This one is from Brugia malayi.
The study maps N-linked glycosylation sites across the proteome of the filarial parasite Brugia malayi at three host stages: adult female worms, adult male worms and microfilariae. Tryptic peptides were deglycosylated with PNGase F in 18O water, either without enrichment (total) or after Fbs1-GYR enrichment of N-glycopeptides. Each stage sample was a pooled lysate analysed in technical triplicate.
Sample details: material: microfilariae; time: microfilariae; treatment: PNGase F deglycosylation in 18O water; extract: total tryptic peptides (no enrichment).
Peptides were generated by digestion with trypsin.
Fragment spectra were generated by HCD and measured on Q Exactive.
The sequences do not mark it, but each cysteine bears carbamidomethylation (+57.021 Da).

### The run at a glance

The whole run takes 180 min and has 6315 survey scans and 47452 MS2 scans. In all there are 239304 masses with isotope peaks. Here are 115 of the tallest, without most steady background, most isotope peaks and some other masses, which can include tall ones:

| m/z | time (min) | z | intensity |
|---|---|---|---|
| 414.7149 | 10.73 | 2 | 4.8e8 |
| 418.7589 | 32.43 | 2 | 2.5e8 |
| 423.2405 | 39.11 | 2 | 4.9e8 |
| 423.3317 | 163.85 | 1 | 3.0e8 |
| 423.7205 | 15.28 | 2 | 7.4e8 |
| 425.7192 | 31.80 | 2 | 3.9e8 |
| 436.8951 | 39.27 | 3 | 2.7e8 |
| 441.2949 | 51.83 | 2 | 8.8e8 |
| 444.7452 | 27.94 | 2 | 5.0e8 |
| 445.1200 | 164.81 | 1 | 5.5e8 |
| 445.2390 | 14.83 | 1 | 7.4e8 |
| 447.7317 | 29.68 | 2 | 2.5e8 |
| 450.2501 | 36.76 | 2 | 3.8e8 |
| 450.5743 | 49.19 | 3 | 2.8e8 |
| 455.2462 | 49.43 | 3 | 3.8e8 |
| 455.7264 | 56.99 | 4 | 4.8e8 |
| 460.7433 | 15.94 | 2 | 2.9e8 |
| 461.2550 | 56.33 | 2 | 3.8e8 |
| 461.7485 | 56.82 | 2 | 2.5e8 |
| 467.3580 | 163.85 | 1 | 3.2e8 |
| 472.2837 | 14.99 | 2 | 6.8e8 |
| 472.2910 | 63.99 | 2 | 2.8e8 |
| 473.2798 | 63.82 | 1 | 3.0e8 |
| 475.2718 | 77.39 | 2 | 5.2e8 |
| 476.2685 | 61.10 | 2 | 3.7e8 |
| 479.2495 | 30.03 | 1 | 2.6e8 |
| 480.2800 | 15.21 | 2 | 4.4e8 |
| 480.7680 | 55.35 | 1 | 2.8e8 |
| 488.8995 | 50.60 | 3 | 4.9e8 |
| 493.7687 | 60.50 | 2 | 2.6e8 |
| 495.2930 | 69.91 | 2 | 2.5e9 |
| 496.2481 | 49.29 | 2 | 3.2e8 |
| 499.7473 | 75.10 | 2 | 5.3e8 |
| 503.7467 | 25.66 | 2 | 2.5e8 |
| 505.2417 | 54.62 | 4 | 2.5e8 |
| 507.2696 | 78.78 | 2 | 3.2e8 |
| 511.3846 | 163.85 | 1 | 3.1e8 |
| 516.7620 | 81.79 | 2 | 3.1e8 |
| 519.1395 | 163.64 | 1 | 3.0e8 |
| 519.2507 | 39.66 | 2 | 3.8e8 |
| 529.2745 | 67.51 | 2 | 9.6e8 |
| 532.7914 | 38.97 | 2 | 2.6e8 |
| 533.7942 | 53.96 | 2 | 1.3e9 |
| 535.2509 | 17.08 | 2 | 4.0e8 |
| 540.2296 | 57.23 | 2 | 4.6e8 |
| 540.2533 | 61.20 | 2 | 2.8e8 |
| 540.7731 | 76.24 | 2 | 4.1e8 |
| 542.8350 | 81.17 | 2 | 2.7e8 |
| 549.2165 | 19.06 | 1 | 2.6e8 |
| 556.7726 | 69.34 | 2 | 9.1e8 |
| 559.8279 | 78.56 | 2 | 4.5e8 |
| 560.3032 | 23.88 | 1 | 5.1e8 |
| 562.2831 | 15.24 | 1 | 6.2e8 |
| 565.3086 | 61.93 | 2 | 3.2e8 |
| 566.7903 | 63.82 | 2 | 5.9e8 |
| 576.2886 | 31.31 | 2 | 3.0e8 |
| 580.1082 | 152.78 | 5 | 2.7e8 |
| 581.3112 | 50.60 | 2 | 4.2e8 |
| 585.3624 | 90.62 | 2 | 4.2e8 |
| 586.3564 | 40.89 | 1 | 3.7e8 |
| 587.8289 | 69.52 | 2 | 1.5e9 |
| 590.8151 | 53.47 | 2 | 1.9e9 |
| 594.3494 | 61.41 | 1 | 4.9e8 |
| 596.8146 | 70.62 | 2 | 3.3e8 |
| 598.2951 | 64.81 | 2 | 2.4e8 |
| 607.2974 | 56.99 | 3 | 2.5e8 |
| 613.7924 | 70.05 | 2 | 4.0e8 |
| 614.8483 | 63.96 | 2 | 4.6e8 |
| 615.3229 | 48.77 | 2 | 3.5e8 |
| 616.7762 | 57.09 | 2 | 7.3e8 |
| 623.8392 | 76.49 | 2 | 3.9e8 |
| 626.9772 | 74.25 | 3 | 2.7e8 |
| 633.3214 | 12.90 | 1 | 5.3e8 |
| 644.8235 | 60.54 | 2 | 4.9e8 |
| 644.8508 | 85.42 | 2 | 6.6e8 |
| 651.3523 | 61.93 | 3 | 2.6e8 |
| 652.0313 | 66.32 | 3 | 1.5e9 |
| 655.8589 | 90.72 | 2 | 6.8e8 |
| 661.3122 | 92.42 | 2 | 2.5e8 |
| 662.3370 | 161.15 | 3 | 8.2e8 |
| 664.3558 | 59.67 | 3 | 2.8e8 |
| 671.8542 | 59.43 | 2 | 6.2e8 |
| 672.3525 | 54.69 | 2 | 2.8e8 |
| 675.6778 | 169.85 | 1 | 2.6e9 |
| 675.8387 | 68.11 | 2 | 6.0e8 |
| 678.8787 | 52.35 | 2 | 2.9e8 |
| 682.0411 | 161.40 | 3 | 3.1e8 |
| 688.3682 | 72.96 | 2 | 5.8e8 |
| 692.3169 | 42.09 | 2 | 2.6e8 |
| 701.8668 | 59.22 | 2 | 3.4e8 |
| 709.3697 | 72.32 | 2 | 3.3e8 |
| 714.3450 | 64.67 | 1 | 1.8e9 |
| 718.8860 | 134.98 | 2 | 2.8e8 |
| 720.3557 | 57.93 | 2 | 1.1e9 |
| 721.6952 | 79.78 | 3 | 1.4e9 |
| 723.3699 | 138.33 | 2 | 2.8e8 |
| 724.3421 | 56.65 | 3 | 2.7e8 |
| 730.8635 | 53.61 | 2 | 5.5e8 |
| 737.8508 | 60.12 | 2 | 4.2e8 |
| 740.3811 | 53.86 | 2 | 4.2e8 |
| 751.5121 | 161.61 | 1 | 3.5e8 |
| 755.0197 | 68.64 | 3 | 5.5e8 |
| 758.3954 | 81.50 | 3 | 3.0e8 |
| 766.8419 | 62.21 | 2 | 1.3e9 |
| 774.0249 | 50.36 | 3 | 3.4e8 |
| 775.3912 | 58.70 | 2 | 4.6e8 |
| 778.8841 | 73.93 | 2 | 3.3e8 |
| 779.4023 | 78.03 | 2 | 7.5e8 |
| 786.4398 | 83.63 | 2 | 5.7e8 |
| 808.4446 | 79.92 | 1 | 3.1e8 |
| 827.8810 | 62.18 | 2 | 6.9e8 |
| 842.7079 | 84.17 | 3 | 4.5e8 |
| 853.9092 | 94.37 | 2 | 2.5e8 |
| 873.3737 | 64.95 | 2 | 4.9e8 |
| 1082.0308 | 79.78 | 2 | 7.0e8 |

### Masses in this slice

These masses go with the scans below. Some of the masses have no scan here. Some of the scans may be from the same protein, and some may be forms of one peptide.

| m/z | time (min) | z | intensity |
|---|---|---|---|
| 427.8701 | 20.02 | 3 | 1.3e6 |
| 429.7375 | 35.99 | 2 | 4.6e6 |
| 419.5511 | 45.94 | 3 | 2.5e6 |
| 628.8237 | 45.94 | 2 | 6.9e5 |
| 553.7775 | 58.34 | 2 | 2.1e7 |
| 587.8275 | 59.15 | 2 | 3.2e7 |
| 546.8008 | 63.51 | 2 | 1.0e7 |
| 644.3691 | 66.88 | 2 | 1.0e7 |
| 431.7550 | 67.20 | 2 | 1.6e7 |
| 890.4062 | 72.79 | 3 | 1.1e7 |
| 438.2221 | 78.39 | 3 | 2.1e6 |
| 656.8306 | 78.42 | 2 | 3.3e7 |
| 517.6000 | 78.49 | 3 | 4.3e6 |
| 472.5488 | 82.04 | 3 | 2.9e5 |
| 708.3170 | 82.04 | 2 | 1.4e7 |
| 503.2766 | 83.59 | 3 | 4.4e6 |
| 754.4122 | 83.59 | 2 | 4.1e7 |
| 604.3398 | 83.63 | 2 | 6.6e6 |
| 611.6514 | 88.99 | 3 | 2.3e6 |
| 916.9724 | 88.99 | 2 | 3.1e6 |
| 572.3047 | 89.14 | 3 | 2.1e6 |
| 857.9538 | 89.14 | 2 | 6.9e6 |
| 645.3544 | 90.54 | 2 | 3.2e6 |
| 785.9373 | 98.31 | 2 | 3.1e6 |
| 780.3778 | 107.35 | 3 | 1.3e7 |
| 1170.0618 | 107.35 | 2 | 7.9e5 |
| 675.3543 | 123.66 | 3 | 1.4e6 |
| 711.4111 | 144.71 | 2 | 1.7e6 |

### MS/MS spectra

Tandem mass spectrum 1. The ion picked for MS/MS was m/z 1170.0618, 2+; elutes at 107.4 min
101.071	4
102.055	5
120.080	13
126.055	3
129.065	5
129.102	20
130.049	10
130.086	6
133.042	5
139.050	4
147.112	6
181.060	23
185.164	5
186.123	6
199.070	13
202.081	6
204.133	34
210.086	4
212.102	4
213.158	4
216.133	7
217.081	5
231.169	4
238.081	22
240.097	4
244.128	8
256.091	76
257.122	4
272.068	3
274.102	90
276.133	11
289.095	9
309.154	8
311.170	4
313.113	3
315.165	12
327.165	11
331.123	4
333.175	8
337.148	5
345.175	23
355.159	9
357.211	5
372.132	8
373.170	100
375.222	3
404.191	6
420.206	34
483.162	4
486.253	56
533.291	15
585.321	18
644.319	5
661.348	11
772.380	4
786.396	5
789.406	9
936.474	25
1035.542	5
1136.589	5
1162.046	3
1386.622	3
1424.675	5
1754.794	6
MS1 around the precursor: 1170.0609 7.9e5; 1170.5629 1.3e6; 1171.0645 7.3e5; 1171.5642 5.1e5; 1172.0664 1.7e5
Fragment assignments:
101.071  Imm-Q
102.055  a1
120.080  Imm-F
129.102  y1-H2O
130.049  b1
130.086  y1-NH3
133.042  Imm-C(cam)
147.112  y1
185.164  internal VL-CO
186.123  y2-H2O
199.070  b2-H2O
202.081  internal NS
204.133  y2
213.158  internal VL
217.081  b2
244.128  internal SGV
256.091  b3-H2O
257.122  internal QQ
274.102  b3
276.133  internal FQ
289.095  internal CQ
313.113  internal NSE-H2O
315.165  y3-H2O
331.123  internal NSE
333.175  y3
345.175  a4
355.159  b4-H2O
357.211  internal SGVL
373.170  b4
404.191  internal FQQ
420.206  y4
486.253  b5
533.291  y5
585.321  b6
644.319  y6-NH3
661.348  y6
772.380  y7-NH3
786.396  b8
789.406  y7
936.474  y8
1035.542  y9
1136.589  y10
1386.622  b13-NH3
1424.675  y12
1754.794  y15
ID: [Acetyl]-SSGVLVNSECQTVFQQLSEGK (0.99)
From: Actin-depolymerizing factor 1, putative (Bm636, A0A0K0JMU6)

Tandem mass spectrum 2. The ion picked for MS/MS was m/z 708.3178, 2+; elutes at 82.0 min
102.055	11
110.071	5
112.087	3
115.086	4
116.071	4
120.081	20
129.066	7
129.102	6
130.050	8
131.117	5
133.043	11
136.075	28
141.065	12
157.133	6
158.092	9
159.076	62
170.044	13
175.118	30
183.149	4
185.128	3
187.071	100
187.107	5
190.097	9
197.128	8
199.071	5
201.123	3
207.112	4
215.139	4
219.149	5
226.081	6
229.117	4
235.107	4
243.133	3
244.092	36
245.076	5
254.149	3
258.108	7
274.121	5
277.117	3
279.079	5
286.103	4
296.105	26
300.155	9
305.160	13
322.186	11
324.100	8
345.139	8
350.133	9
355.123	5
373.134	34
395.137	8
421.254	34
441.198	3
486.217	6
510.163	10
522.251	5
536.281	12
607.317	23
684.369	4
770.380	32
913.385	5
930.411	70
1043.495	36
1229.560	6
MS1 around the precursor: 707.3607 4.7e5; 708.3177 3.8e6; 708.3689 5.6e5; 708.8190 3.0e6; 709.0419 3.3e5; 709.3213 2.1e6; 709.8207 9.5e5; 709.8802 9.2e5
Fragment assignments:
102.055  Imm-E
112.087  Imm-R-NH3
120.081  Imm-F
129.066  internal AG
133.043  Imm-C(cam)
136.075  Imm-Y
158.092  y1-NH3
159.076  a2
175.118  y1
187.071  b2
207.112  internal YA-CO
215.139  internal EI-CO
226.081  b3-H2O
235.107  internal YA
243.133  internal EI
244.092  b3
258.108  internal AGE
274.121  internal IC
296.105  internal CY-CO
300.155  internal GEI
305.160  y2-NH3
322.186  y2
324.100  internal CY
345.139  a4
350.133  internal YAD
355.123  b4-H2O
373.134  b4
395.137  internal CYA
421.254  y3
486.217  b5
510.163  internal CYAD
522.251  y8^2
536.281  y4
607.317  y5
770.380  y6
913.385  y7-NH3
930.411  y7
1043.495  y8
1229.560  y10
ID: DAGEICYADVFR (0.99)
From: Bm7293, isoform a (bma-rsp-3.1, A0A0J9Y154)

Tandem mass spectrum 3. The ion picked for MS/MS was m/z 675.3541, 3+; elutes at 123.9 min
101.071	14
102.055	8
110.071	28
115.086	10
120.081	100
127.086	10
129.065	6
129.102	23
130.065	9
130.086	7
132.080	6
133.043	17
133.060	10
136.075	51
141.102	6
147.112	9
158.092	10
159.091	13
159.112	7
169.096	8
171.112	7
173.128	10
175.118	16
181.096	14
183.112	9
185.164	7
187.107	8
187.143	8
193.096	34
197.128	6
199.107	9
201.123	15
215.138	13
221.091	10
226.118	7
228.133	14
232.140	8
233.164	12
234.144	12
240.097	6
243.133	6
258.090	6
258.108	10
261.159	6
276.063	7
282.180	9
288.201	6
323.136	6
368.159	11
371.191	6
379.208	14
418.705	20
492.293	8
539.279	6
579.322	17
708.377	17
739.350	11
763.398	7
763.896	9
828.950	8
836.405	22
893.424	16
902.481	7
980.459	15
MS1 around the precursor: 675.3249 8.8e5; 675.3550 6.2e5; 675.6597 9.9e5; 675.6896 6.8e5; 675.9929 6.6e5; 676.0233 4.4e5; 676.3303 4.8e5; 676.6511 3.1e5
Fragment assignments:
101.071  Imm-Q
120.081  Imm-F
129.102  y1-H2O
130.086  y1-NH3
136.075  Imm-Y
147.112  y1
159.091  Imm-W
193.096  a2
221.091  b2
234.144  y2
368.159  b3
708.377  y12^2
763.398  y13-H2O^2
763.896  y13-NH3^2
828.950  y14^2
902.481  y15^2
ID: GYFIQPTLVQVDKWDSK (0.90)
From: Multifunctional fusion protein (Bma-alh-6, A0A0J9Y7J2)

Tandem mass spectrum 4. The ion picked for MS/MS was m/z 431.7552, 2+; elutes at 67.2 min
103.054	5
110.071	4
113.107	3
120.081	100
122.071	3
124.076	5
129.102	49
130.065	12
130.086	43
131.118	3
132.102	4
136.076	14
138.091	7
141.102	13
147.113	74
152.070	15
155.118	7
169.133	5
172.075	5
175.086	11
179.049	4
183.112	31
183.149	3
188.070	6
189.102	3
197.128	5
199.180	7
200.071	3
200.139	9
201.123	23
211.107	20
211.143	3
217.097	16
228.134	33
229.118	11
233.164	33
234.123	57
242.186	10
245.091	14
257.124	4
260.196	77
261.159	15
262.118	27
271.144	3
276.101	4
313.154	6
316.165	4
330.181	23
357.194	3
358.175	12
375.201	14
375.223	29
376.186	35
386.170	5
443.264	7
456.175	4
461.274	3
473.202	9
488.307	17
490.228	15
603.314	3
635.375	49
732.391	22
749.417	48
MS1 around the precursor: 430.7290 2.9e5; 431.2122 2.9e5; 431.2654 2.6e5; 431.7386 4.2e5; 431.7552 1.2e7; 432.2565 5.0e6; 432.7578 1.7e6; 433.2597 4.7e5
Fragment assignments:
120.081  Imm-F
129.102  y1-H2O
130.086  y1-NH3
147.113  y1
200.139  a2
201.123  internal ID-CO
211.107  b2-NH3
228.134  b2
229.118  internal ID
233.164  internal FI-CO
234.123  internal NF-CO
242.186  y2-H2O
260.196  y2
261.159  internal FI
262.118  internal NF
357.194  b3-H2O
358.175  b3-NH3
375.201  b3
375.223  y3
376.186  internal FID
488.307  y4
490.228  internal NFID
603.314  b5
635.375  y5
732.391  y6-NH3
749.417  y6
ID: INFIDIK (0.99)
From: Bm7293, isoform a (bma-rsp-3.1, A0A0J9Y154)

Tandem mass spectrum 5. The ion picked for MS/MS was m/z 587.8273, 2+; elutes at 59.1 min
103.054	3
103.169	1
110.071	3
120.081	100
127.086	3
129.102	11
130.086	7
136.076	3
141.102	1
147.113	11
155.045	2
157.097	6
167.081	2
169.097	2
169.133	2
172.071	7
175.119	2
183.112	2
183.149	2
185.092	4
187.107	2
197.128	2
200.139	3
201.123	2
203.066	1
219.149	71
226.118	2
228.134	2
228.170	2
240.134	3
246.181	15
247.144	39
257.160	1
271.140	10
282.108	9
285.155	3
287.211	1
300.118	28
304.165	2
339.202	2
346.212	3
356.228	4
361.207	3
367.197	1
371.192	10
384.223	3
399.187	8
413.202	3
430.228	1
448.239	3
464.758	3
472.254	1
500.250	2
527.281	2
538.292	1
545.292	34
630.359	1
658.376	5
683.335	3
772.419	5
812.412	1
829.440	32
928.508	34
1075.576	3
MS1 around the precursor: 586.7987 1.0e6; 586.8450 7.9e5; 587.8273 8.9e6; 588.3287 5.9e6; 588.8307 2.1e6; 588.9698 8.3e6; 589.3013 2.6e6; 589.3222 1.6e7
Fragment assignments:
120.081  Imm-F
129.102  y1-H2O
130.086  y1-NH3
147.113  y1
157.097  internal VG
167.081  internal PS-H2O
172.071  internal GN
185.092  internal PS
200.139  internal NL-CO
203.066  internal SD
219.149  a2
228.134  internal NL
228.170  y2-H2O
246.181  y2
247.144  b2
271.140  internal VGN
282.108  internal PSD-H2O
285.155  internal GNL
300.118  internal PSD
304.165  internal FVG
346.212  b3
361.207  y3
384.223  internal VGNL
399.187  internal PSDV
413.202  internal LPSD
430.228  y4-H2O
448.239  y4
464.758  y9^2
500.250  b5-NH3
527.281  y5-H2O
538.292  y10^2
545.292  y5
630.359  b6
658.376  y6
772.419  y7
812.412  y8-NH3
829.440  y8
928.508  y9
1075.576  y10
ID: VFVGNLPSDVK (0.99)
From: Bm7293, isoform a (bma-rsp-3.1, A0A0J9Y154)

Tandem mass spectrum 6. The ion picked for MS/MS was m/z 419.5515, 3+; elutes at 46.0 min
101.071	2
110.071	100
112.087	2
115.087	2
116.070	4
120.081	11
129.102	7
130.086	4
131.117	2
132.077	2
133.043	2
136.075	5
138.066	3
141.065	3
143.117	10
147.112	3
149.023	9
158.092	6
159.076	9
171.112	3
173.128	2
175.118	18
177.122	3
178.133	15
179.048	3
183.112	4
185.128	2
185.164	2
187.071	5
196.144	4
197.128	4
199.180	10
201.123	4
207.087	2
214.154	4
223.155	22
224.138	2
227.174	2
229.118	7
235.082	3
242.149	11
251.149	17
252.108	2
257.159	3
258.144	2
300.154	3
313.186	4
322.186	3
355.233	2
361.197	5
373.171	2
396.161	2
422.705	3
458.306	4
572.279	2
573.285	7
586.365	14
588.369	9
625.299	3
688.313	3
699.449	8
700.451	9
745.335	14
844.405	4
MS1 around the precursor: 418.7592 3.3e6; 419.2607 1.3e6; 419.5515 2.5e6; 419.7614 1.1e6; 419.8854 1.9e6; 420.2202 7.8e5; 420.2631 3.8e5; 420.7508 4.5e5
Fragment assignments:
110.071  Imm-H
112.087  Imm-R-NH3
120.081  Imm-F
143.117  internal AV-CO
158.092  y1-NH3
159.076  internal DA-CO
171.112  internal AV
175.118  y1
187.071  internal DA
199.180  a2
201.123  internal LD-CO
227.174  b2
229.118  internal LD
252.108  internal NH
300.154  internal LDA
322.186  y2
373.171  y6^2
422.705  y7^2
572.279  y10^2
573.285  y4
688.313  y5
745.335  y6
844.405  y7
ID: ILDAVGDNHFR (0.99)
From: Bm4365 (bma-zig-1, A0A0I9R2T4)

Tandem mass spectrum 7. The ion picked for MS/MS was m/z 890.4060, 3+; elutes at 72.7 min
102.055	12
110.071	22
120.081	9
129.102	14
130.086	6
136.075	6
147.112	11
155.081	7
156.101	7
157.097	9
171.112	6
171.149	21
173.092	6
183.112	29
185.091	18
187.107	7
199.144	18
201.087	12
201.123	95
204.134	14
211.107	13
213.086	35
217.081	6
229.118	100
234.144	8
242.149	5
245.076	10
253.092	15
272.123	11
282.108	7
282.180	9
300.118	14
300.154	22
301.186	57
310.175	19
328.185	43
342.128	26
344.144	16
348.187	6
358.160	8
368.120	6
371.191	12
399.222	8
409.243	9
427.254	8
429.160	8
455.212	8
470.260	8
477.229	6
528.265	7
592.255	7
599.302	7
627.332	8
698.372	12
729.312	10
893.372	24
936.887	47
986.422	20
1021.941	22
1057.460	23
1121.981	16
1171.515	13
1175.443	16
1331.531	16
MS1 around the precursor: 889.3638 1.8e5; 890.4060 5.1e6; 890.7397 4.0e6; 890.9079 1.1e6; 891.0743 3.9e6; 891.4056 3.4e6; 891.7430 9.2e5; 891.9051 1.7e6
Fragment assignments:
102.055  a1
110.071  Imm-H
129.102  y1-H2O
130.086  y1-NH3
147.112  y1
157.097  internal GV
171.112  internal AV
171.149  internal VV-CO
173.092  internal EA-CO
185.091  internal SP
187.107  internal VS
199.144  internal VV
201.087  internal EA
201.123  a2
211.107  b2-H2O
213.086  internal PD
217.081  internal TD
229.118  b2
234.144  y2
242.149  internal AAV
245.076  internal DE
253.092  internal DH
272.123  internal EAA
282.108  internal SPD-H2O
300.118  internal SPD
300.154  internal VEA
310.175  b3-H2O
328.185  b3
342.128  internal PDE
348.187  y3
358.160  internal DEL
368.120  internal DDH
371.191  internal VEAA
399.222  internal VVEA
409.243  b4-H2O
427.254  b4
429.160  internal SPDE
455.212  internal PDEL
477.229  y4
592.255  y5
627.332  b6
698.372  b7
729.312  y6
893.372  y16^2
936.887  y17^2
986.422  y18^2
1021.941  y19^2
1057.460  y20^2
1121.981  y21^2
1171.515  y22^2
1175.443  y10
1331.531  y12
ID: EVVVEAAVSPDELGVTDDDHDENSK (0.99)
From: Actin-depolymerizing factor 1, putative (Bm636, A0A0K0JMU6)

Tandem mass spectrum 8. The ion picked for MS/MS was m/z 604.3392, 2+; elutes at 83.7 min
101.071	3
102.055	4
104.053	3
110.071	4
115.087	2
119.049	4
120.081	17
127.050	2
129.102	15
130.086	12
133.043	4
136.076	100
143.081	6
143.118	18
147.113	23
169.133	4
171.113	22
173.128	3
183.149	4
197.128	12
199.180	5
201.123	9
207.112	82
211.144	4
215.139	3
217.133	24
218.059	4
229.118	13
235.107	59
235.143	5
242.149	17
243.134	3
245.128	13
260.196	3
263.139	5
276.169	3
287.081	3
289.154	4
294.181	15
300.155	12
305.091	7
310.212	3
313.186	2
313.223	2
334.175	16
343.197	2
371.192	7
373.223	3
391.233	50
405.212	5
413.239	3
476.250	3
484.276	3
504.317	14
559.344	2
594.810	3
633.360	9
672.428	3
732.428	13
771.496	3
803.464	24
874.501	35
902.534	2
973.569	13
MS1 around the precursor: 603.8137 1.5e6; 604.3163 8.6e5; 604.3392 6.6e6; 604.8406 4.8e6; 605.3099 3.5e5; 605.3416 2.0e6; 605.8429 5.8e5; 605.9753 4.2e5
Fragment assignments:
102.055  Imm-E
115.087  internal AA-CO
120.081  Imm-F
129.102  y1-H2O
130.086  y1-NH3
136.076  Imm-Y
143.081  internal AA
143.118  internal VA-CO
147.113  y1
171.113  internal VA
183.149  internal LP-CO
201.123  internal VE-CO
207.112  a2
211.144  internal LP
215.139  internal EL-CO
217.133  internal PF-CO
229.118  internal VE
235.107  b2
235.143  internal YV-CO
242.149  internal VAA
243.134  internal EL
245.128  internal PF
263.139  internal YV
276.169  y2-H2O
294.181  y2
300.155  internal AVE
334.175  b3
371.192  internal AAVE
373.223  y3-H2O
391.233  y3
405.212  b4
413.239  internal AVEL
476.250  b5
504.317  y4
633.360  y5
732.428  y6
803.464  y7
874.501  y8
973.569  y9
ID: AYVAAVELPFK (0.99)
From: NADH dehydrogenase [ubiquinone] 1 alpha subcomplex subunit 9, mitochondrial (Bm1_11415, A0A5S6PTF6)

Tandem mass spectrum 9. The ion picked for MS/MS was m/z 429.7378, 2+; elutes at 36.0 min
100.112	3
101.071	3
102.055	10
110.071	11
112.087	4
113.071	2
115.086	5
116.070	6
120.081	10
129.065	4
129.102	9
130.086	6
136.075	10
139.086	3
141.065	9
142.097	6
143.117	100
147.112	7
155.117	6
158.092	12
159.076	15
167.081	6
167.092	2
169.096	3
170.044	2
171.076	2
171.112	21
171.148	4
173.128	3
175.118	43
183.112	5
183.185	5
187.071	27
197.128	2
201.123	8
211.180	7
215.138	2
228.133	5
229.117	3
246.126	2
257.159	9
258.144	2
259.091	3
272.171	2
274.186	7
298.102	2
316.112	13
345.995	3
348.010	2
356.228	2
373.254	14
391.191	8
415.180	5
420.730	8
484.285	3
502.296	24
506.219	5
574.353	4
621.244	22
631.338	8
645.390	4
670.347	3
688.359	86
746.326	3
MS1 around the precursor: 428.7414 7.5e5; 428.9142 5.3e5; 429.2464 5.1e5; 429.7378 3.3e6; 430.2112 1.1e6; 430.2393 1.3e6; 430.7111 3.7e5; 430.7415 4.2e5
Fragment assignments:
102.055  Imm-E
112.087  Imm-R-NH3
143.117  a2
158.092  y1-NH3
159.076  internal GE-CO
171.112  b2
175.118  y1
187.071  internal GE
201.123  internal EV-CO
228.133  b3
229.117  internal EV
257.159  y2-NH3
259.091  internal EE
274.186  y2
298.102  internal GEE-H2O
316.112  internal GEE
356.228  y3-NH3
373.254  y3
415.180  internal GEEV
420.730  p-H2O^2
484.285  y4-H2O
502.296  y4
631.338  y5
670.347  y6-H2O
688.359  y6
ID: GLGEEVVR (0.99)
From: NADH dehydrogenase [ubiquinone] 1 alpha subcomplex subunit 9, mitochondrial (Bm1_11415, A0A5S6PTF6)

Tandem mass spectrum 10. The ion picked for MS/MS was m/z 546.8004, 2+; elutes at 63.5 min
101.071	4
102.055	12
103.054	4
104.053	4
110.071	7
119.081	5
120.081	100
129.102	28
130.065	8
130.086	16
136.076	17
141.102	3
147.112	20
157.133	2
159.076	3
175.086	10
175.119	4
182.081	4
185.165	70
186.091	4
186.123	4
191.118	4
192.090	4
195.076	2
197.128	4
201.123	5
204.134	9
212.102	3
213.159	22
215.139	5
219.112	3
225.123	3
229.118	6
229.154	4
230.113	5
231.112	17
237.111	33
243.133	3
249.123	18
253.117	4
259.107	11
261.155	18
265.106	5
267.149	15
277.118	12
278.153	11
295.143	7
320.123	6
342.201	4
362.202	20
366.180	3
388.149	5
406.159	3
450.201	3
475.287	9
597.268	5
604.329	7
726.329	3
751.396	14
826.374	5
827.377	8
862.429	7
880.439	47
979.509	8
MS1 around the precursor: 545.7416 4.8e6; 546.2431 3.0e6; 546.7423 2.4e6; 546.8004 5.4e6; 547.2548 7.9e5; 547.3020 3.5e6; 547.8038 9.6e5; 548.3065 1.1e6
Fragment assignments:
102.055  Imm-E
120.081  Imm-F
129.102  y1-H2O
130.086  y1-NH3
147.112  y1
159.076  internal TG
185.165  a2
186.123  y2-H2O
197.128  internal LT-H2O
201.123  internal VE-CO
204.134  y2
213.159  b2
215.139  internal LT
225.123  internal EL-H2O
229.118  internal VE
243.133  internal EL
249.123  internal EF-CO
259.107  internal EF-H2O
261.155  y3
277.118  internal EF
342.201  b3
362.202  y4
388.149  internal EFE-H2O
406.159  internal EFE
475.287  y5
604.329  y6
751.396  y7
862.429  y8-H2O
880.439  y8
979.509  y9
ID: LVEFELTGGK (0.99)
From: NADH dehydrogenase [ubiquinone] 1 alpha subcomplex subunit 9, mitochondrial (Bm1_11415, A0A5S6PTF6)

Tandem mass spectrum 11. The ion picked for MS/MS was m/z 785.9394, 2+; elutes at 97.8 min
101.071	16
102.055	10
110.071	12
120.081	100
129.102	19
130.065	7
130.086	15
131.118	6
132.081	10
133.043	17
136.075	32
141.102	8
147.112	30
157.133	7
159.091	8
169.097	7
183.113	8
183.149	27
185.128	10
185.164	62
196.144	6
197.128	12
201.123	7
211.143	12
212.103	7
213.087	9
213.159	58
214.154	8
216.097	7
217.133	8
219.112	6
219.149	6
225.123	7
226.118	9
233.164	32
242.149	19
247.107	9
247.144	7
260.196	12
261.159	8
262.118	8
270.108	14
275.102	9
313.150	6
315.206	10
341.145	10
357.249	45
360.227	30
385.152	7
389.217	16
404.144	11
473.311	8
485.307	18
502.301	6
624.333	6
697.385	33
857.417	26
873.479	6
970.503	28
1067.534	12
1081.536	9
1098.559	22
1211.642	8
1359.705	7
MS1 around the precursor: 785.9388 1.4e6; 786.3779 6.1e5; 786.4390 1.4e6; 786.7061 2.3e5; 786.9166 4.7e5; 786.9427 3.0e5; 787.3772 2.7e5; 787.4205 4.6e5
Fragment assignments:
101.071  Imm-Q
120.081  Imm-F
129.102  y1-H2O
130.086  y1-NH3
133.043  Imm-C(cam)
141.102  internal AP-CO
147.112  y1
169.097  internal AP
183.149  internal PI-CO
185.164  a2
211.143  internal PI
213.087  internal PD
213.159  b2
214.154  internal IQ-CO
219.149  internal VF-CO
226.118  internal GAP
233.164  internal FI-CO
242.149  internal IQ
247.144  internal VF
260.196  y2
261.159  internal FI
270.108  internal PDG
341.145  internal PDGA
357.249  y3
360.227  b3
389.217  internal FIQ
473.311  b4
485.307  y5
502.301  internal FIQL
697.385  y7
857.417  y8
970.503  y9
1081.536  y10-NH3
1098.559  y10
1211.642  y11
ID: IVFIQLCPDGAPIK (0.99)
From: Actin-depolymerizing factor 1, putative (Bm636, A0A0K0JMU6)

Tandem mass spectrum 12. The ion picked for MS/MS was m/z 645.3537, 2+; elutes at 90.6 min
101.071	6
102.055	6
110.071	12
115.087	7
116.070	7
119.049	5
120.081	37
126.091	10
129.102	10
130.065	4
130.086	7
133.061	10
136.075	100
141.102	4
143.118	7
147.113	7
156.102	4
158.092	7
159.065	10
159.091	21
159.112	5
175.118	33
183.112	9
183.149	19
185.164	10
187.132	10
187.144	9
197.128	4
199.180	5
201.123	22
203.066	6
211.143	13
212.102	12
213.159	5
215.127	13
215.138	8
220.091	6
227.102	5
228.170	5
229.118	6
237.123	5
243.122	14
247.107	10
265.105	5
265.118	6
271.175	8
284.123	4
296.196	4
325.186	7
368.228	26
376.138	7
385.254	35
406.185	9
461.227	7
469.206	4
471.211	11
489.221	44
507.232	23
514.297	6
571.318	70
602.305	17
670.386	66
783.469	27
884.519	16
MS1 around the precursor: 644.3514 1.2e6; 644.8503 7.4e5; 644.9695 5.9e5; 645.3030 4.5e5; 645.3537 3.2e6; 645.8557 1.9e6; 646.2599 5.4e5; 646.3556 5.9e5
Fragment assignments: no assignments
ID: no reliable match

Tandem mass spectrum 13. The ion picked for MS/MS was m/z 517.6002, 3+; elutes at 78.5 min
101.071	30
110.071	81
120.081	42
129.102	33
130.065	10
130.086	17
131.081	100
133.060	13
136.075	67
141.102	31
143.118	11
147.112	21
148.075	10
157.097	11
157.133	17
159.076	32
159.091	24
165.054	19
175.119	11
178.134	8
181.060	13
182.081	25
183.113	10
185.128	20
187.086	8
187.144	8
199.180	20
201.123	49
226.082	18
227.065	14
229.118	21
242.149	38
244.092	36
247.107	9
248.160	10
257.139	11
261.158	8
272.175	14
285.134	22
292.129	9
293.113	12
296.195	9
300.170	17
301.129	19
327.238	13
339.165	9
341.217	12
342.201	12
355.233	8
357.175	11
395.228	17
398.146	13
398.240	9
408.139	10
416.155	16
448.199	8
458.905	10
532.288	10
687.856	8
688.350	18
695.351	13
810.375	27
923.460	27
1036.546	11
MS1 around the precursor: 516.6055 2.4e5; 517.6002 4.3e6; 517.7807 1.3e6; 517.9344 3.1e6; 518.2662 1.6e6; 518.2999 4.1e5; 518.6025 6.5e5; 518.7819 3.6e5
Fragment assignments:
101.071  Imm-Q
110.071  Imm-H
120.081  Imm-F
129.102  y1-H2O
130.086  y1-NH3
131.081  a2
136.075  Imm-Y
147.112  y1
159.076  b2
248.160  y2
342.201  internal DLL
357.175  internal QDL
395.228  y3
416.155  internal DYH
448.199  internal YHF
532.288  y4
687.856  y11-H2O^2
688.350  y11-NH3^2
695.351  y5
810.375  y6
923.460  y7
1036.546  y8
ID: SAQDLLLDYHFTK (0.99)
From: Uso1 / p115 like vesicle tethering protein, head region containing protein (Bma-uso-1, A0A4E9EVL9)

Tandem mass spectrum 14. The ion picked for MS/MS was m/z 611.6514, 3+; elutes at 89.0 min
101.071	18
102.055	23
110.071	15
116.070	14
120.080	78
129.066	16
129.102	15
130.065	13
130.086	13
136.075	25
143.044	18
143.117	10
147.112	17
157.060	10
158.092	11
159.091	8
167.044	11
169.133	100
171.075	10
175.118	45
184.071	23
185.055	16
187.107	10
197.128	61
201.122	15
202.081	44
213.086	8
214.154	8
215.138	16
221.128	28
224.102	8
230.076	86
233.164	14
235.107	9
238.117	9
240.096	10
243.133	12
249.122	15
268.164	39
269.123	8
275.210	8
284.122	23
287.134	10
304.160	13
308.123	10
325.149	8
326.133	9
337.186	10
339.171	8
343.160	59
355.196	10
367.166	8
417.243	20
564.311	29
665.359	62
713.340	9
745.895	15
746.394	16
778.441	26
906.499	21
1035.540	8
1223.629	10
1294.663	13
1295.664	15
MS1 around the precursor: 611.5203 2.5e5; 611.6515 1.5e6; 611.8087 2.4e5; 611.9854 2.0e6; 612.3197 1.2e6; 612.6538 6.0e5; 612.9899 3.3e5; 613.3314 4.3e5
Fragment assignments:
101.071  Imm-Q
102.055  Imm-E
120.080  Imm-F
158.092  y1-NH3
169.133  internal PV-CO
175.118  y1
197.128  internal PV
202.081  a2
215.138  internal IT
221.128  internal TF-CO
230.076  b2
243.133  internal LE
249.122  internal TF
268.164  internal PVA
287.134  y2-NH3
304.160  y2
325.149  b3-H2O
326.133  b3-NH3
343.160  b3
355.196  internal PVAS
417.243  y3
564.311  y4
665.359  y5
745.895  y13^2
746.394  y13^2 isotope
778.441  y6
906.499  y7
1035.540  y8
1223.629  y10
1294.663  y11
1295.664  y11 isotope
ID: NDIPVASTEQITFLER (0.99)
From: Bm4365 (bma-zig-1, A0A0I9R2T4)

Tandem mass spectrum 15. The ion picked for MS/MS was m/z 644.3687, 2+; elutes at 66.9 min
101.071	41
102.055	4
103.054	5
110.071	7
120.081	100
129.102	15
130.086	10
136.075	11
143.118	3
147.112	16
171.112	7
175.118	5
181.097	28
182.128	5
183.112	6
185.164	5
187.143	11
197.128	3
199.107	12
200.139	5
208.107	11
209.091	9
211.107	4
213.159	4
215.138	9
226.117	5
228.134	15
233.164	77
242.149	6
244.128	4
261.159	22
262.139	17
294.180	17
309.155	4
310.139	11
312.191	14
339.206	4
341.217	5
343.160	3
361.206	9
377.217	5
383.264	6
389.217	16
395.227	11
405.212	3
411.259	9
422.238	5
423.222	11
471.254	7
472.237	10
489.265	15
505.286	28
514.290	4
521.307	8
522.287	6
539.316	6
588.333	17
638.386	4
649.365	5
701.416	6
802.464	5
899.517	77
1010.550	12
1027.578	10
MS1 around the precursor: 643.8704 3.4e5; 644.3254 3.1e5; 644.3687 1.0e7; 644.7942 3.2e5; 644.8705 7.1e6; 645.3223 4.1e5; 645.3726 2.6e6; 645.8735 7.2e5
Fragment assignments:
101.071  Imm-Q
120.081  Imm-F
129.102  y1-H2O
130.086  y1-NH3
147.112  y1
171.112  internal PT-CO
181.097  internal PT-H2O
185.164  internal LV-CO
187.143  internal TL-CO
197.128  internal TL-H2O
199.107  internal PT
200.139  internal VQ-CO
213.159  internal LV
215.138  internal TL
226.117  internal QP
228.134  internal VQ
233.164  a2
242.149  internal IQ
244.128  y2-H2O
261.159  b2
262.139  y2
294.180  internal PTL-H2O
312.191  internal PTL
341.217  internal LVQ
343.160  internal QVD
361.206  y3
389.217  b3
411.259  internal PTLV
471.254  y4-H2O
472.237  y4-NH3
489.265  y4
505.286  y9-H2O^2
514.290  y9^2
539.316  internal PTLVQ
588.333  y5
638.386  internal PTLVQV
701.416  y6
802.464  y7
899.517  y8
1010.550  y9-NH3
1027.578  y9
ID: FIQPTLVQVDK (0.99)
From: Multifunctional fusion protein (Bma-alh-6, A0A0J9Y7J2)

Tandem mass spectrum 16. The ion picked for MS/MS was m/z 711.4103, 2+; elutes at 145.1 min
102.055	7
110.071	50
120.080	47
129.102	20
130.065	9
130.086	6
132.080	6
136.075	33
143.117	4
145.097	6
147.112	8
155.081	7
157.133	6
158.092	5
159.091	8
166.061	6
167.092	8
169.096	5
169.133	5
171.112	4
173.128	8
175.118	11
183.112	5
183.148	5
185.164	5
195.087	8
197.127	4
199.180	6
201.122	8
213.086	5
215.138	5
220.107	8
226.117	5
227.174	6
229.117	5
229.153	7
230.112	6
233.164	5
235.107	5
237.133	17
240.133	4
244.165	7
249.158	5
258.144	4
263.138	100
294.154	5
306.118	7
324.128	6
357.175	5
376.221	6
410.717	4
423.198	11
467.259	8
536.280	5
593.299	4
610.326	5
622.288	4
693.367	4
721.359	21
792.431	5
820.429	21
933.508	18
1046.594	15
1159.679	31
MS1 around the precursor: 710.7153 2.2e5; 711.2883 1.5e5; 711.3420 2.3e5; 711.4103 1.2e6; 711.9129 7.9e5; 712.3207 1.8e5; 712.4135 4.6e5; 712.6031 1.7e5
Fragment assignments:
102.055  Imm-E
110.071  Imm-H
120.080  Imm-F
143.117  internal LG-CO
167.092  internal HG-CO
171.112  internal LG
195.087  internal HG
199.180  internal LL-CO
227.174  internal LL
237.133  b2
263.138  y2
294.154  b3
306.118  internal HGE-H2O
324.128  internal HGE
357.175  internal GELG
376.221  y3
410.717  b8^2
423.198  b4
467.259  b9^2
536.280  b5
593.299  b6
693.367  a7
721.359  b7
792.431  a8
820.429  b8
933.508  b9
1046.594  b10
1159.679  b11
ID: VHGELGQVLLLPF (0.99)
From: NADH dehydrogenase [ubiquinone] 1 alpha subcomplex subunit 9, mitochondrial (Bm1_11415, A0A5S6PTF6)

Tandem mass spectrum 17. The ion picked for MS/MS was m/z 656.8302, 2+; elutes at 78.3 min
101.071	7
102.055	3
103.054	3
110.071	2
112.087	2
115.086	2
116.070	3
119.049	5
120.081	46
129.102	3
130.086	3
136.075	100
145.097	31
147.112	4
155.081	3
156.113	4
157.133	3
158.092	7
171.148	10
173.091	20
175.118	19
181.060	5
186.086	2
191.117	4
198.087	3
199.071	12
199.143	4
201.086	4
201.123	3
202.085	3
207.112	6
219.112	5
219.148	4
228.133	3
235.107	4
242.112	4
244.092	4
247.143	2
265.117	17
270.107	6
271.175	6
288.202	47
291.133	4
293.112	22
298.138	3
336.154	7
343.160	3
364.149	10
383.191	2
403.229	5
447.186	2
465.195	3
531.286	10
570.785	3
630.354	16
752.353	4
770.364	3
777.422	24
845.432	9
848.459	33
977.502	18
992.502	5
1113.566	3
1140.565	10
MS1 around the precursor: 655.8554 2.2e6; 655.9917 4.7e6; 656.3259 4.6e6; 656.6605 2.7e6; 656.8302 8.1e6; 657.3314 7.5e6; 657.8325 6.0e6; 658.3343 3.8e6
Fragment assignments:
101.071  Imm-Q
102.055  Imm-E
112.087  Imm-R-NH3
120.081  Imm-F
136.075  Imm-Y
145.097  a2
155.081  b2-H2O
158.092  y1-NH3
173.091  b2
175.118  y1
191.117  internal AF-CO
201.086  internal EA
207.112  internal AY-CO
219.112  internal AF
219.148  internal FV-CO
228.133  internal VQ
235.107  internal AY
244.092  internal QD
247.143  internal FV
265.117  internal YE-CO
271.175  y2-NH3
288.202  y2
293.112  internal YE
336.154  b3
343.160  internal VQD
364.149  internal AYE
403.229  y3
447.186  b4-H2O
465.195  b4
531.286  y4
570.785  y9^2
630.354  y5
777.422  y6
848.459  y7
977.502  y8
1140.565  y9
ID: TAYEAFVQDLR (0.99)
From: Actin-depolymerizing factor 1, putative (Bm636, A0A0K0JMU6)

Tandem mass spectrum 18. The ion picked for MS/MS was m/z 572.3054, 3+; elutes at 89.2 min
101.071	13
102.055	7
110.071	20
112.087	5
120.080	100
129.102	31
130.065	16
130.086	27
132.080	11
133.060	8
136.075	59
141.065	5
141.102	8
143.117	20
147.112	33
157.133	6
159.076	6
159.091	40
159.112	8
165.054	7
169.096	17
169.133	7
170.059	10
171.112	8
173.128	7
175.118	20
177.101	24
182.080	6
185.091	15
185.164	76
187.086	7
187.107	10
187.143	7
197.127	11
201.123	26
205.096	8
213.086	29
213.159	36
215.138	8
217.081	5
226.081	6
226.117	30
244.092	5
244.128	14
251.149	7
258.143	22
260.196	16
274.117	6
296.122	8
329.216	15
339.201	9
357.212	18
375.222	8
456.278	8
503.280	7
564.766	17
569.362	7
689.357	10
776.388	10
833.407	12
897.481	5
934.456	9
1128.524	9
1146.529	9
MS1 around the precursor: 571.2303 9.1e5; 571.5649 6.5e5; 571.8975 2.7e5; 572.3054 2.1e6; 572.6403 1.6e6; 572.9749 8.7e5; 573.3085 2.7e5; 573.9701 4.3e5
Fragment assignments:
101.071  Imm-Q
129.102  y1-H2O
130.086  y1-NH3
147.112  y1
159.091  Imm-W
185.164  a2
213.159  b2
226.117  internal VSG-H2O
244.128  internal VSG
258.143  internal SGL
260.196  y2
357.212  y3-H2O
375.222  y3
456.278  b5
503.280  y4
564.766  y10-H2O^2
569.362  b6
689.357  y5
776.388  y6
833.407  y7
934.456  y8
1128.524  y10-H2O
1146.529  y10
ID: VIVSGLPDTGSWQDLK (0.99)
From: Bm7293, isoform a (bma-rsp-3.1, A0A0J9Y154)

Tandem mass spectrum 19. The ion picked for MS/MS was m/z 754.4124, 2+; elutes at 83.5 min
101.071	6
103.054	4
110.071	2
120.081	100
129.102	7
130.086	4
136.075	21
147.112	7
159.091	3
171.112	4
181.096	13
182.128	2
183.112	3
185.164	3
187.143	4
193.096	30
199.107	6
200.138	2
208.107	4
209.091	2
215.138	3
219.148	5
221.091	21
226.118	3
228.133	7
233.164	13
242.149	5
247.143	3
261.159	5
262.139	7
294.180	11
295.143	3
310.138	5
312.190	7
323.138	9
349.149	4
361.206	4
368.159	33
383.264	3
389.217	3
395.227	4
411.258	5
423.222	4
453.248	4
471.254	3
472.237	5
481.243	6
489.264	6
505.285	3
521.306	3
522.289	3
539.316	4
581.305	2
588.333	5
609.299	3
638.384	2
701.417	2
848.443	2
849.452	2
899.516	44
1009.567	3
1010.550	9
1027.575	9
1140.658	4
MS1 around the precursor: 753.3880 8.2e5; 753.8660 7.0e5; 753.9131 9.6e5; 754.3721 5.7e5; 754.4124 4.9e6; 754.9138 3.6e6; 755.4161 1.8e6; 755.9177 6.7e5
Against scan 15, this peptide measures about 220.09 Da heavier. Shared peaks include that scan's y1, y2, y3, y4, y5, y6, y8 and y9. Moved by the same mass: that scan's b2 to 481.243 (b4 here), b3 to 609.299 (b5 here).
Fragment assignments:
101.071  Imm-Q
120.081  Imm-F
129.102  y1-H2O
130.086  y1-NH3
136.075  Imm-Y
147.112  y1
171.112  internal PT-CO
181.096  internal PT-H2O
187.143  internal TL-CO
193.096  a2
199.107  internal PT
200.138  internal VQ-CO
215.138  internal TL
221.091  b2
226.118  internal QP
228.133  internal VQ
233.164  internal FI-CO
242.149  internal IQ
261.159  internal FI
262.139  y2
294.180  internal PTL-H2O
312.190  internal PTL
361.206  y3
368.159  b3
389.217  internal FIQ
411.258  internal PTLV
453.248  a4
471.254  y4-H2O
472.237  y4-NH3
481.243  b4
489.264  y4
505.285  y9-H2O^2
539.316  internal PTLVQ
581.305  a5
588.333  y5
609.299  b5
638.384  internal PTLVQV
701.417  y6
899.516  y8
1009.567  y9-H2O
1010.550  y9-NH3
1027.575  y9
1140.658  y10
ID: GYFIQPTLVQVDK (0.99)
From: Multifunctional fusion protein (Bma-alh-6, A0A0J9Y7J2)

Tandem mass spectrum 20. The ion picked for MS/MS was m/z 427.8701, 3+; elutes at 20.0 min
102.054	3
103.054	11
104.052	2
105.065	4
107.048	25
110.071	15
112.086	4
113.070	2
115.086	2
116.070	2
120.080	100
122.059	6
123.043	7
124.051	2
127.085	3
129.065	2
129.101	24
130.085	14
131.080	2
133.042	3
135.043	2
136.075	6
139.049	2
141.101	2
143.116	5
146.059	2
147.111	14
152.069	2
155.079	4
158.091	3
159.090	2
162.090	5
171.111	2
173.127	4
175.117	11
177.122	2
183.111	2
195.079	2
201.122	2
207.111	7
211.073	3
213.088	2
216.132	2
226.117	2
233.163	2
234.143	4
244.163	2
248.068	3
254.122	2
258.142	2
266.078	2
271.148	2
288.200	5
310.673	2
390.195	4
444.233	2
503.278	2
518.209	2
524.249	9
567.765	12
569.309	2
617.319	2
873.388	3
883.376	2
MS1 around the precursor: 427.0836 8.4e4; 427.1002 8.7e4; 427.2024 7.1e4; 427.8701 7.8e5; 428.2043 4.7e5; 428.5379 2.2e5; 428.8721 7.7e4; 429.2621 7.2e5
Fragment assignments:
112.086  Imm-R-NH3
120.080  Imm-F
127.085  internal PG-CO
129.065  internal GA
129.101  y1-H2O
130.085  y1-NH3
133.042  Imm-C(cam)
147.111  y1
155.079  internal PG
207.111  a2
216.132  y2-H2O
226.117  internal PGA
234.143  y2
248.068  internal SC
271.148  internal NR
444.233  y9^2
518.209  internal SCNR
524.249  y10^2
567.765  y11^2
617.319  y7
ID: FSCNRPGAGTSK (0.85); alternatively anything else (0.15)
From: Actin-depolymerizing factor 1, putative (Bm636, A0A0K0JMU6)

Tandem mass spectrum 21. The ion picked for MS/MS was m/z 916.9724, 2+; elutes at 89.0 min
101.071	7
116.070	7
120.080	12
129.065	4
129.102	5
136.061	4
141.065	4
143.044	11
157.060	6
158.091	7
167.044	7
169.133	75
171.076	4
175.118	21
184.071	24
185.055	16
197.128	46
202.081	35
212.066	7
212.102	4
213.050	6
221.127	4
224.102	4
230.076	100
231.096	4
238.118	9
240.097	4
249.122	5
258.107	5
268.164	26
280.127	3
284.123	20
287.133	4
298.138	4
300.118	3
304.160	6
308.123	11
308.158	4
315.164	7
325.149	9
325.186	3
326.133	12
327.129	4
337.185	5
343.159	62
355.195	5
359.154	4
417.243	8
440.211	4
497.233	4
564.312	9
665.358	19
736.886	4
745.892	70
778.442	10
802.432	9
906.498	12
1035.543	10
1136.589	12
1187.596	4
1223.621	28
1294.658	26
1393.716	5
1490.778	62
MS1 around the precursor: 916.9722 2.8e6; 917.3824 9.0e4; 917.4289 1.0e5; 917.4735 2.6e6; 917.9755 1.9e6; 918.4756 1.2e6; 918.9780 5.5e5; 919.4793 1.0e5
The same neutral mass as scan 14, in a different charge state and at about the same time. Shared peaks include that scan's y4, y5, y6, y7, y8, y10, y11 and y13^2.
Fragment assignments:
101.071  Imm-Q
120.080  Imm-F
158.091  y1-NH3
169.133  internal PV-CO
175.118  y1
197.128  internal PV
202.081  a2
212.066  b2-H2O
213.050  b2-NH3
221.127  internal TF-CO
230.076  b2
231.096  internal TE
240.097  internal EQ-H2O
249.122  internal TF
258.107  internal EQ
268.164  internal PVA
287.133  y2-NH3
304.160  y2
315.164  a3
325.149  b3-H2O
326.133  b3-NH3
343.159  b3
355.195  internal PVAS
359.154  internal TEQ
417.243  y3
440.211  b4
564.312  y4
665.358  y5
736.886  y13-H2O^2
745.892  y13^2
778.442  y6
802.432  y14^2
906.498  y7
1035.543  y8
1136.589  y9
1223.621  y10
1294.658  y11
1393.716  y12
1490.778  y13
ID: NDIPVASTEQITFLER (0.99)
From: Bm4365 (bma-zig-1, A0A0I9R2T4)

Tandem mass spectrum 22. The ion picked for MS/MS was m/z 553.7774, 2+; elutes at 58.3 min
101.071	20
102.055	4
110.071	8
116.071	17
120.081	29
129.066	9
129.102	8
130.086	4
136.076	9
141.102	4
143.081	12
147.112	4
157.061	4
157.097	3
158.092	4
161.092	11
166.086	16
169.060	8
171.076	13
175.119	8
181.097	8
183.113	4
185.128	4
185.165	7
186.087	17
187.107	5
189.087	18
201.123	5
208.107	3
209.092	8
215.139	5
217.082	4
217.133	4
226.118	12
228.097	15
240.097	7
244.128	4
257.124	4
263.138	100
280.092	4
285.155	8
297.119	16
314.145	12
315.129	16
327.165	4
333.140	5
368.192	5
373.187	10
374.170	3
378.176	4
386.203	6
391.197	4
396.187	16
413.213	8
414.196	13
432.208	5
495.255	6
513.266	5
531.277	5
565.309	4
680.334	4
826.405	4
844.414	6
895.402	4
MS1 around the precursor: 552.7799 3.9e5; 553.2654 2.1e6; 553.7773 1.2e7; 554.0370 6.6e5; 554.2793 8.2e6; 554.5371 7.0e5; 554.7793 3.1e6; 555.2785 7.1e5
Fragment assignments:
101.071  Imm-Q
120.081  Imm-F
129.102  internal VG-CO
157.097  internal VG
158.092  internal GQ-CO
161.092  a2
166.086  y1
171.076  b2-H2O
186.087  internal GQ
187.107  internal SV
189.087  b2
226.118  internal QP
228.097  b3-H2O
244.128  internal GSV
257.124  internal QQ
263.138  y2
285.155  internal VGQ
314.145  internal GQQ
315.129  b4-H2O
333.140  b4
373.187  y3-H2O
374.170  y3-NH3
391.197  y3
413.213  internal VGQQ
414.196  b5-H2O
432.208  b5
513.266  b6-H2O
531.277  b6
826.405  b9-H2O
844.414  b9
ID: STGSVVGQQPF (0.99)
From: Multifunctional fusion protein (Bma-alh-6, A0A0J9Y7J2)

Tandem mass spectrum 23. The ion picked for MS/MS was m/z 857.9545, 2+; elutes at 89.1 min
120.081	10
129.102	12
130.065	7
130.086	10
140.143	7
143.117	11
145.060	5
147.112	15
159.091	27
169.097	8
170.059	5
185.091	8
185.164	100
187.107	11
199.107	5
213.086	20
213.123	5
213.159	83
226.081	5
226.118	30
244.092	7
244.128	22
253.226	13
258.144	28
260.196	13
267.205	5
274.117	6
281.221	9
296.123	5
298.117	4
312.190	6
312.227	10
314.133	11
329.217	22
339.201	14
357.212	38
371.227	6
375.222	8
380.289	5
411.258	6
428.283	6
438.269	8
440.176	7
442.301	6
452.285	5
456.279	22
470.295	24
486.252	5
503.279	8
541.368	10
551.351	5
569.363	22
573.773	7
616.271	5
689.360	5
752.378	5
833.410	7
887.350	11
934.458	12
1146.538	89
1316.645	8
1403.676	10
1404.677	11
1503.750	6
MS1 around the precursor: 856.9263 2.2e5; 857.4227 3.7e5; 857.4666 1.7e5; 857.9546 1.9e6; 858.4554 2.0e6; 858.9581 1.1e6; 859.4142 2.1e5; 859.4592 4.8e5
The same neutral mass as scan 18, in a different charge state and at about the same time. Shared peaks include scan 18's y1, y2, y3, y4, y5, y7, y8 and y10.
Fragment assignments:
129.102  y1-H2O
130.086  y1-NH3
145.060  internal SG
147.112  y1
159.091  Imm-W
169.097  internal VS-H2O
185.091  internal PD-CO
185.164  a2
187.107  internal VS
213.086  internal PD
213.159  b2
226.118  internal VSG-H2O
244.092  internal QD
244.128  internal VSG
258.144  internal SGL
260.196  y2
274.117  internal SW
296.123  internal PDT-H2O
312.227  b3
314.133  internal PDT
357.212  y3-H2O
375.222  y3
428.283  a5
438.269  b5-H2O
456.279  b5
486.252  y4-NH3
503.279  y4
541.368  a6
551.351  b6-H2O
569.363  b6
573.773  y10^2
689.360  y5
833.410  y7
934.458  y8
1146.538  y10
1316.645  y12
1403.676  y13
1404.677  y13 isotope
ID: VIVSGLPDTGSWQDLK (0.99)
From: Bm7293, isoform a (bma-rsp-3.1, A0A0J9Y154)

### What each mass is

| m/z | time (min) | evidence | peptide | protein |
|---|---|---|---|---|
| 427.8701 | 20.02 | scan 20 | FSCNRPGAGTSK | Bm636 |
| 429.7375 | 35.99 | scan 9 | GLGEEVVR | NADH dehydrogenase [ubiquinone] 1 alpha subcomplex subunit 9, mitochondrial (A0A5S6PTF6) |
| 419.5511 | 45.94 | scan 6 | ILDAVGDNHFR | bma-zig-1 |
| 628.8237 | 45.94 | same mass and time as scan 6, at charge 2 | ILDAVGDNHFR | bma-zig-1 |
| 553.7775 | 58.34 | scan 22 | STGSVVGQQPF | Bma-alh-6 |
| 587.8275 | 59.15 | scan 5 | VFVGNLPSDVK | bma-rsp-3.1 |
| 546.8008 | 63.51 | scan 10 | LVEFELTGGK | NADH dehydrogenase [ubiquinone] 1 alpha subcomplex subunit 9, mitochondrial (A0A5S6PTF6) |
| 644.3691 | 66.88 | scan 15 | FIQPTLVQVDK | Bma-alh-6 |
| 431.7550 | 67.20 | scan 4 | INFIDIK | bma-rsp-3.1 |
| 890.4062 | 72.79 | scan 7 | EVVVEAAVSPDELGVTDDDHDENSK | Bm636 |
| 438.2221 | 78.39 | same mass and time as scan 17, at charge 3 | TAYEAFVQDLR | Bm636 |
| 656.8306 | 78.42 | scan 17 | TAYEAFVQDLR | Bm636 |
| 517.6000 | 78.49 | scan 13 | SAQDLLLDYHFTK | Bma-uso-1 |
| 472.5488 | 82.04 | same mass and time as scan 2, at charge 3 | DAGEICYADVFR | bma-rsp-3.1 |
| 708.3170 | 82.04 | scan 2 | DAGEICYADVFR | bma-rsp-3.1 |
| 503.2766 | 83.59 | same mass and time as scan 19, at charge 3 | GYFIQPTLVQVDK | Bma-alh-6 |
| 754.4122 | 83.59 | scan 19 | GYFIQPTLVQVDK | Bma-alh-6 |
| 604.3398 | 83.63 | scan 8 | AYVAAVELPFK | NADH dehydrogenase [ubiquinone] 1 alpha subcomplex subunit 9, mitochondrial (A0A5S6PTF6) |
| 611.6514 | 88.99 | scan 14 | NDIPVASTEQITFLER | bma-zig-1 |
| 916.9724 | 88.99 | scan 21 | NDIPVASTEQITFLER | bma-zig-1 |
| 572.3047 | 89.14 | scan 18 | VIVSGLPDTGSWQDLK | bma-rsp-3.1 |
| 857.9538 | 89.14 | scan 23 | VIVSGLPDTGSWQDLK | bma-rsp-3.1 |
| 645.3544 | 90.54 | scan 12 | unknown | - |
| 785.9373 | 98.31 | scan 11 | IVFIQLCPDGAPIK | Bm636 |
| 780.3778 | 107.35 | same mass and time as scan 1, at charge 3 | [Acetyl]-SSGVLVNSECQTVFQQLSEGK | Bm636 |
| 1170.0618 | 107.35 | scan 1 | [Acetyl]-SSGVLVNSECQTVFQQLSEGK | Bm636 |
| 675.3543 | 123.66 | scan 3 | GYFIQPTLVQVDKWDSK | Bma-alh-6 |
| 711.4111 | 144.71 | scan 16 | VHGELGQVLLLPF | NADH dehydrogenase [ubiquinone] 1 alpha subcomplex subunit 9, mitochondrial (A0A5S6PTF6) |

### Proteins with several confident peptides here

- Scans 1, 7, 11, 17 and 20: 5 peptides of Actin-depolymerizing factor 1, putative (Bm636, A0A0K0JMU6). These scans cover residues 2-22, 37-72, 90-101 and 105-118 of its 166 residues.
- Scans 2, 4, 5, 18 and 23: 4 peptides of Bm7293, isoform a (bma-rsp-3.1, A0A0J9Y154). These scans cover residues 22-32, 46-52, 126-141 and 146-157 of its 277 residues.
- Scans 3, 15, 19 and 22: 4 peptides of Multifunctional fusion protein (Bma-alh-6, A0A0J9Y7J2). These scans cover residues 433-449 and 517-527 of its 570 residues.
- Scans 6, 14 and 21: 2 peptides of Bm4365 (bma-zig-1, A0A0I9R2T4). These scans cover residues 140-150 and 183-198 of its 313 residues.
- Scans 8, 9, 10 and 16: 4 peptides of NADH dehydrogenase [ubiquinone] 1 alpha subcomplex subunit 9, mitochondrial (Bm1_11415, A0A5S6PTF6). These scans cover residues 101-113, 197-204, 322-332 and 369-378 of its 427 residues.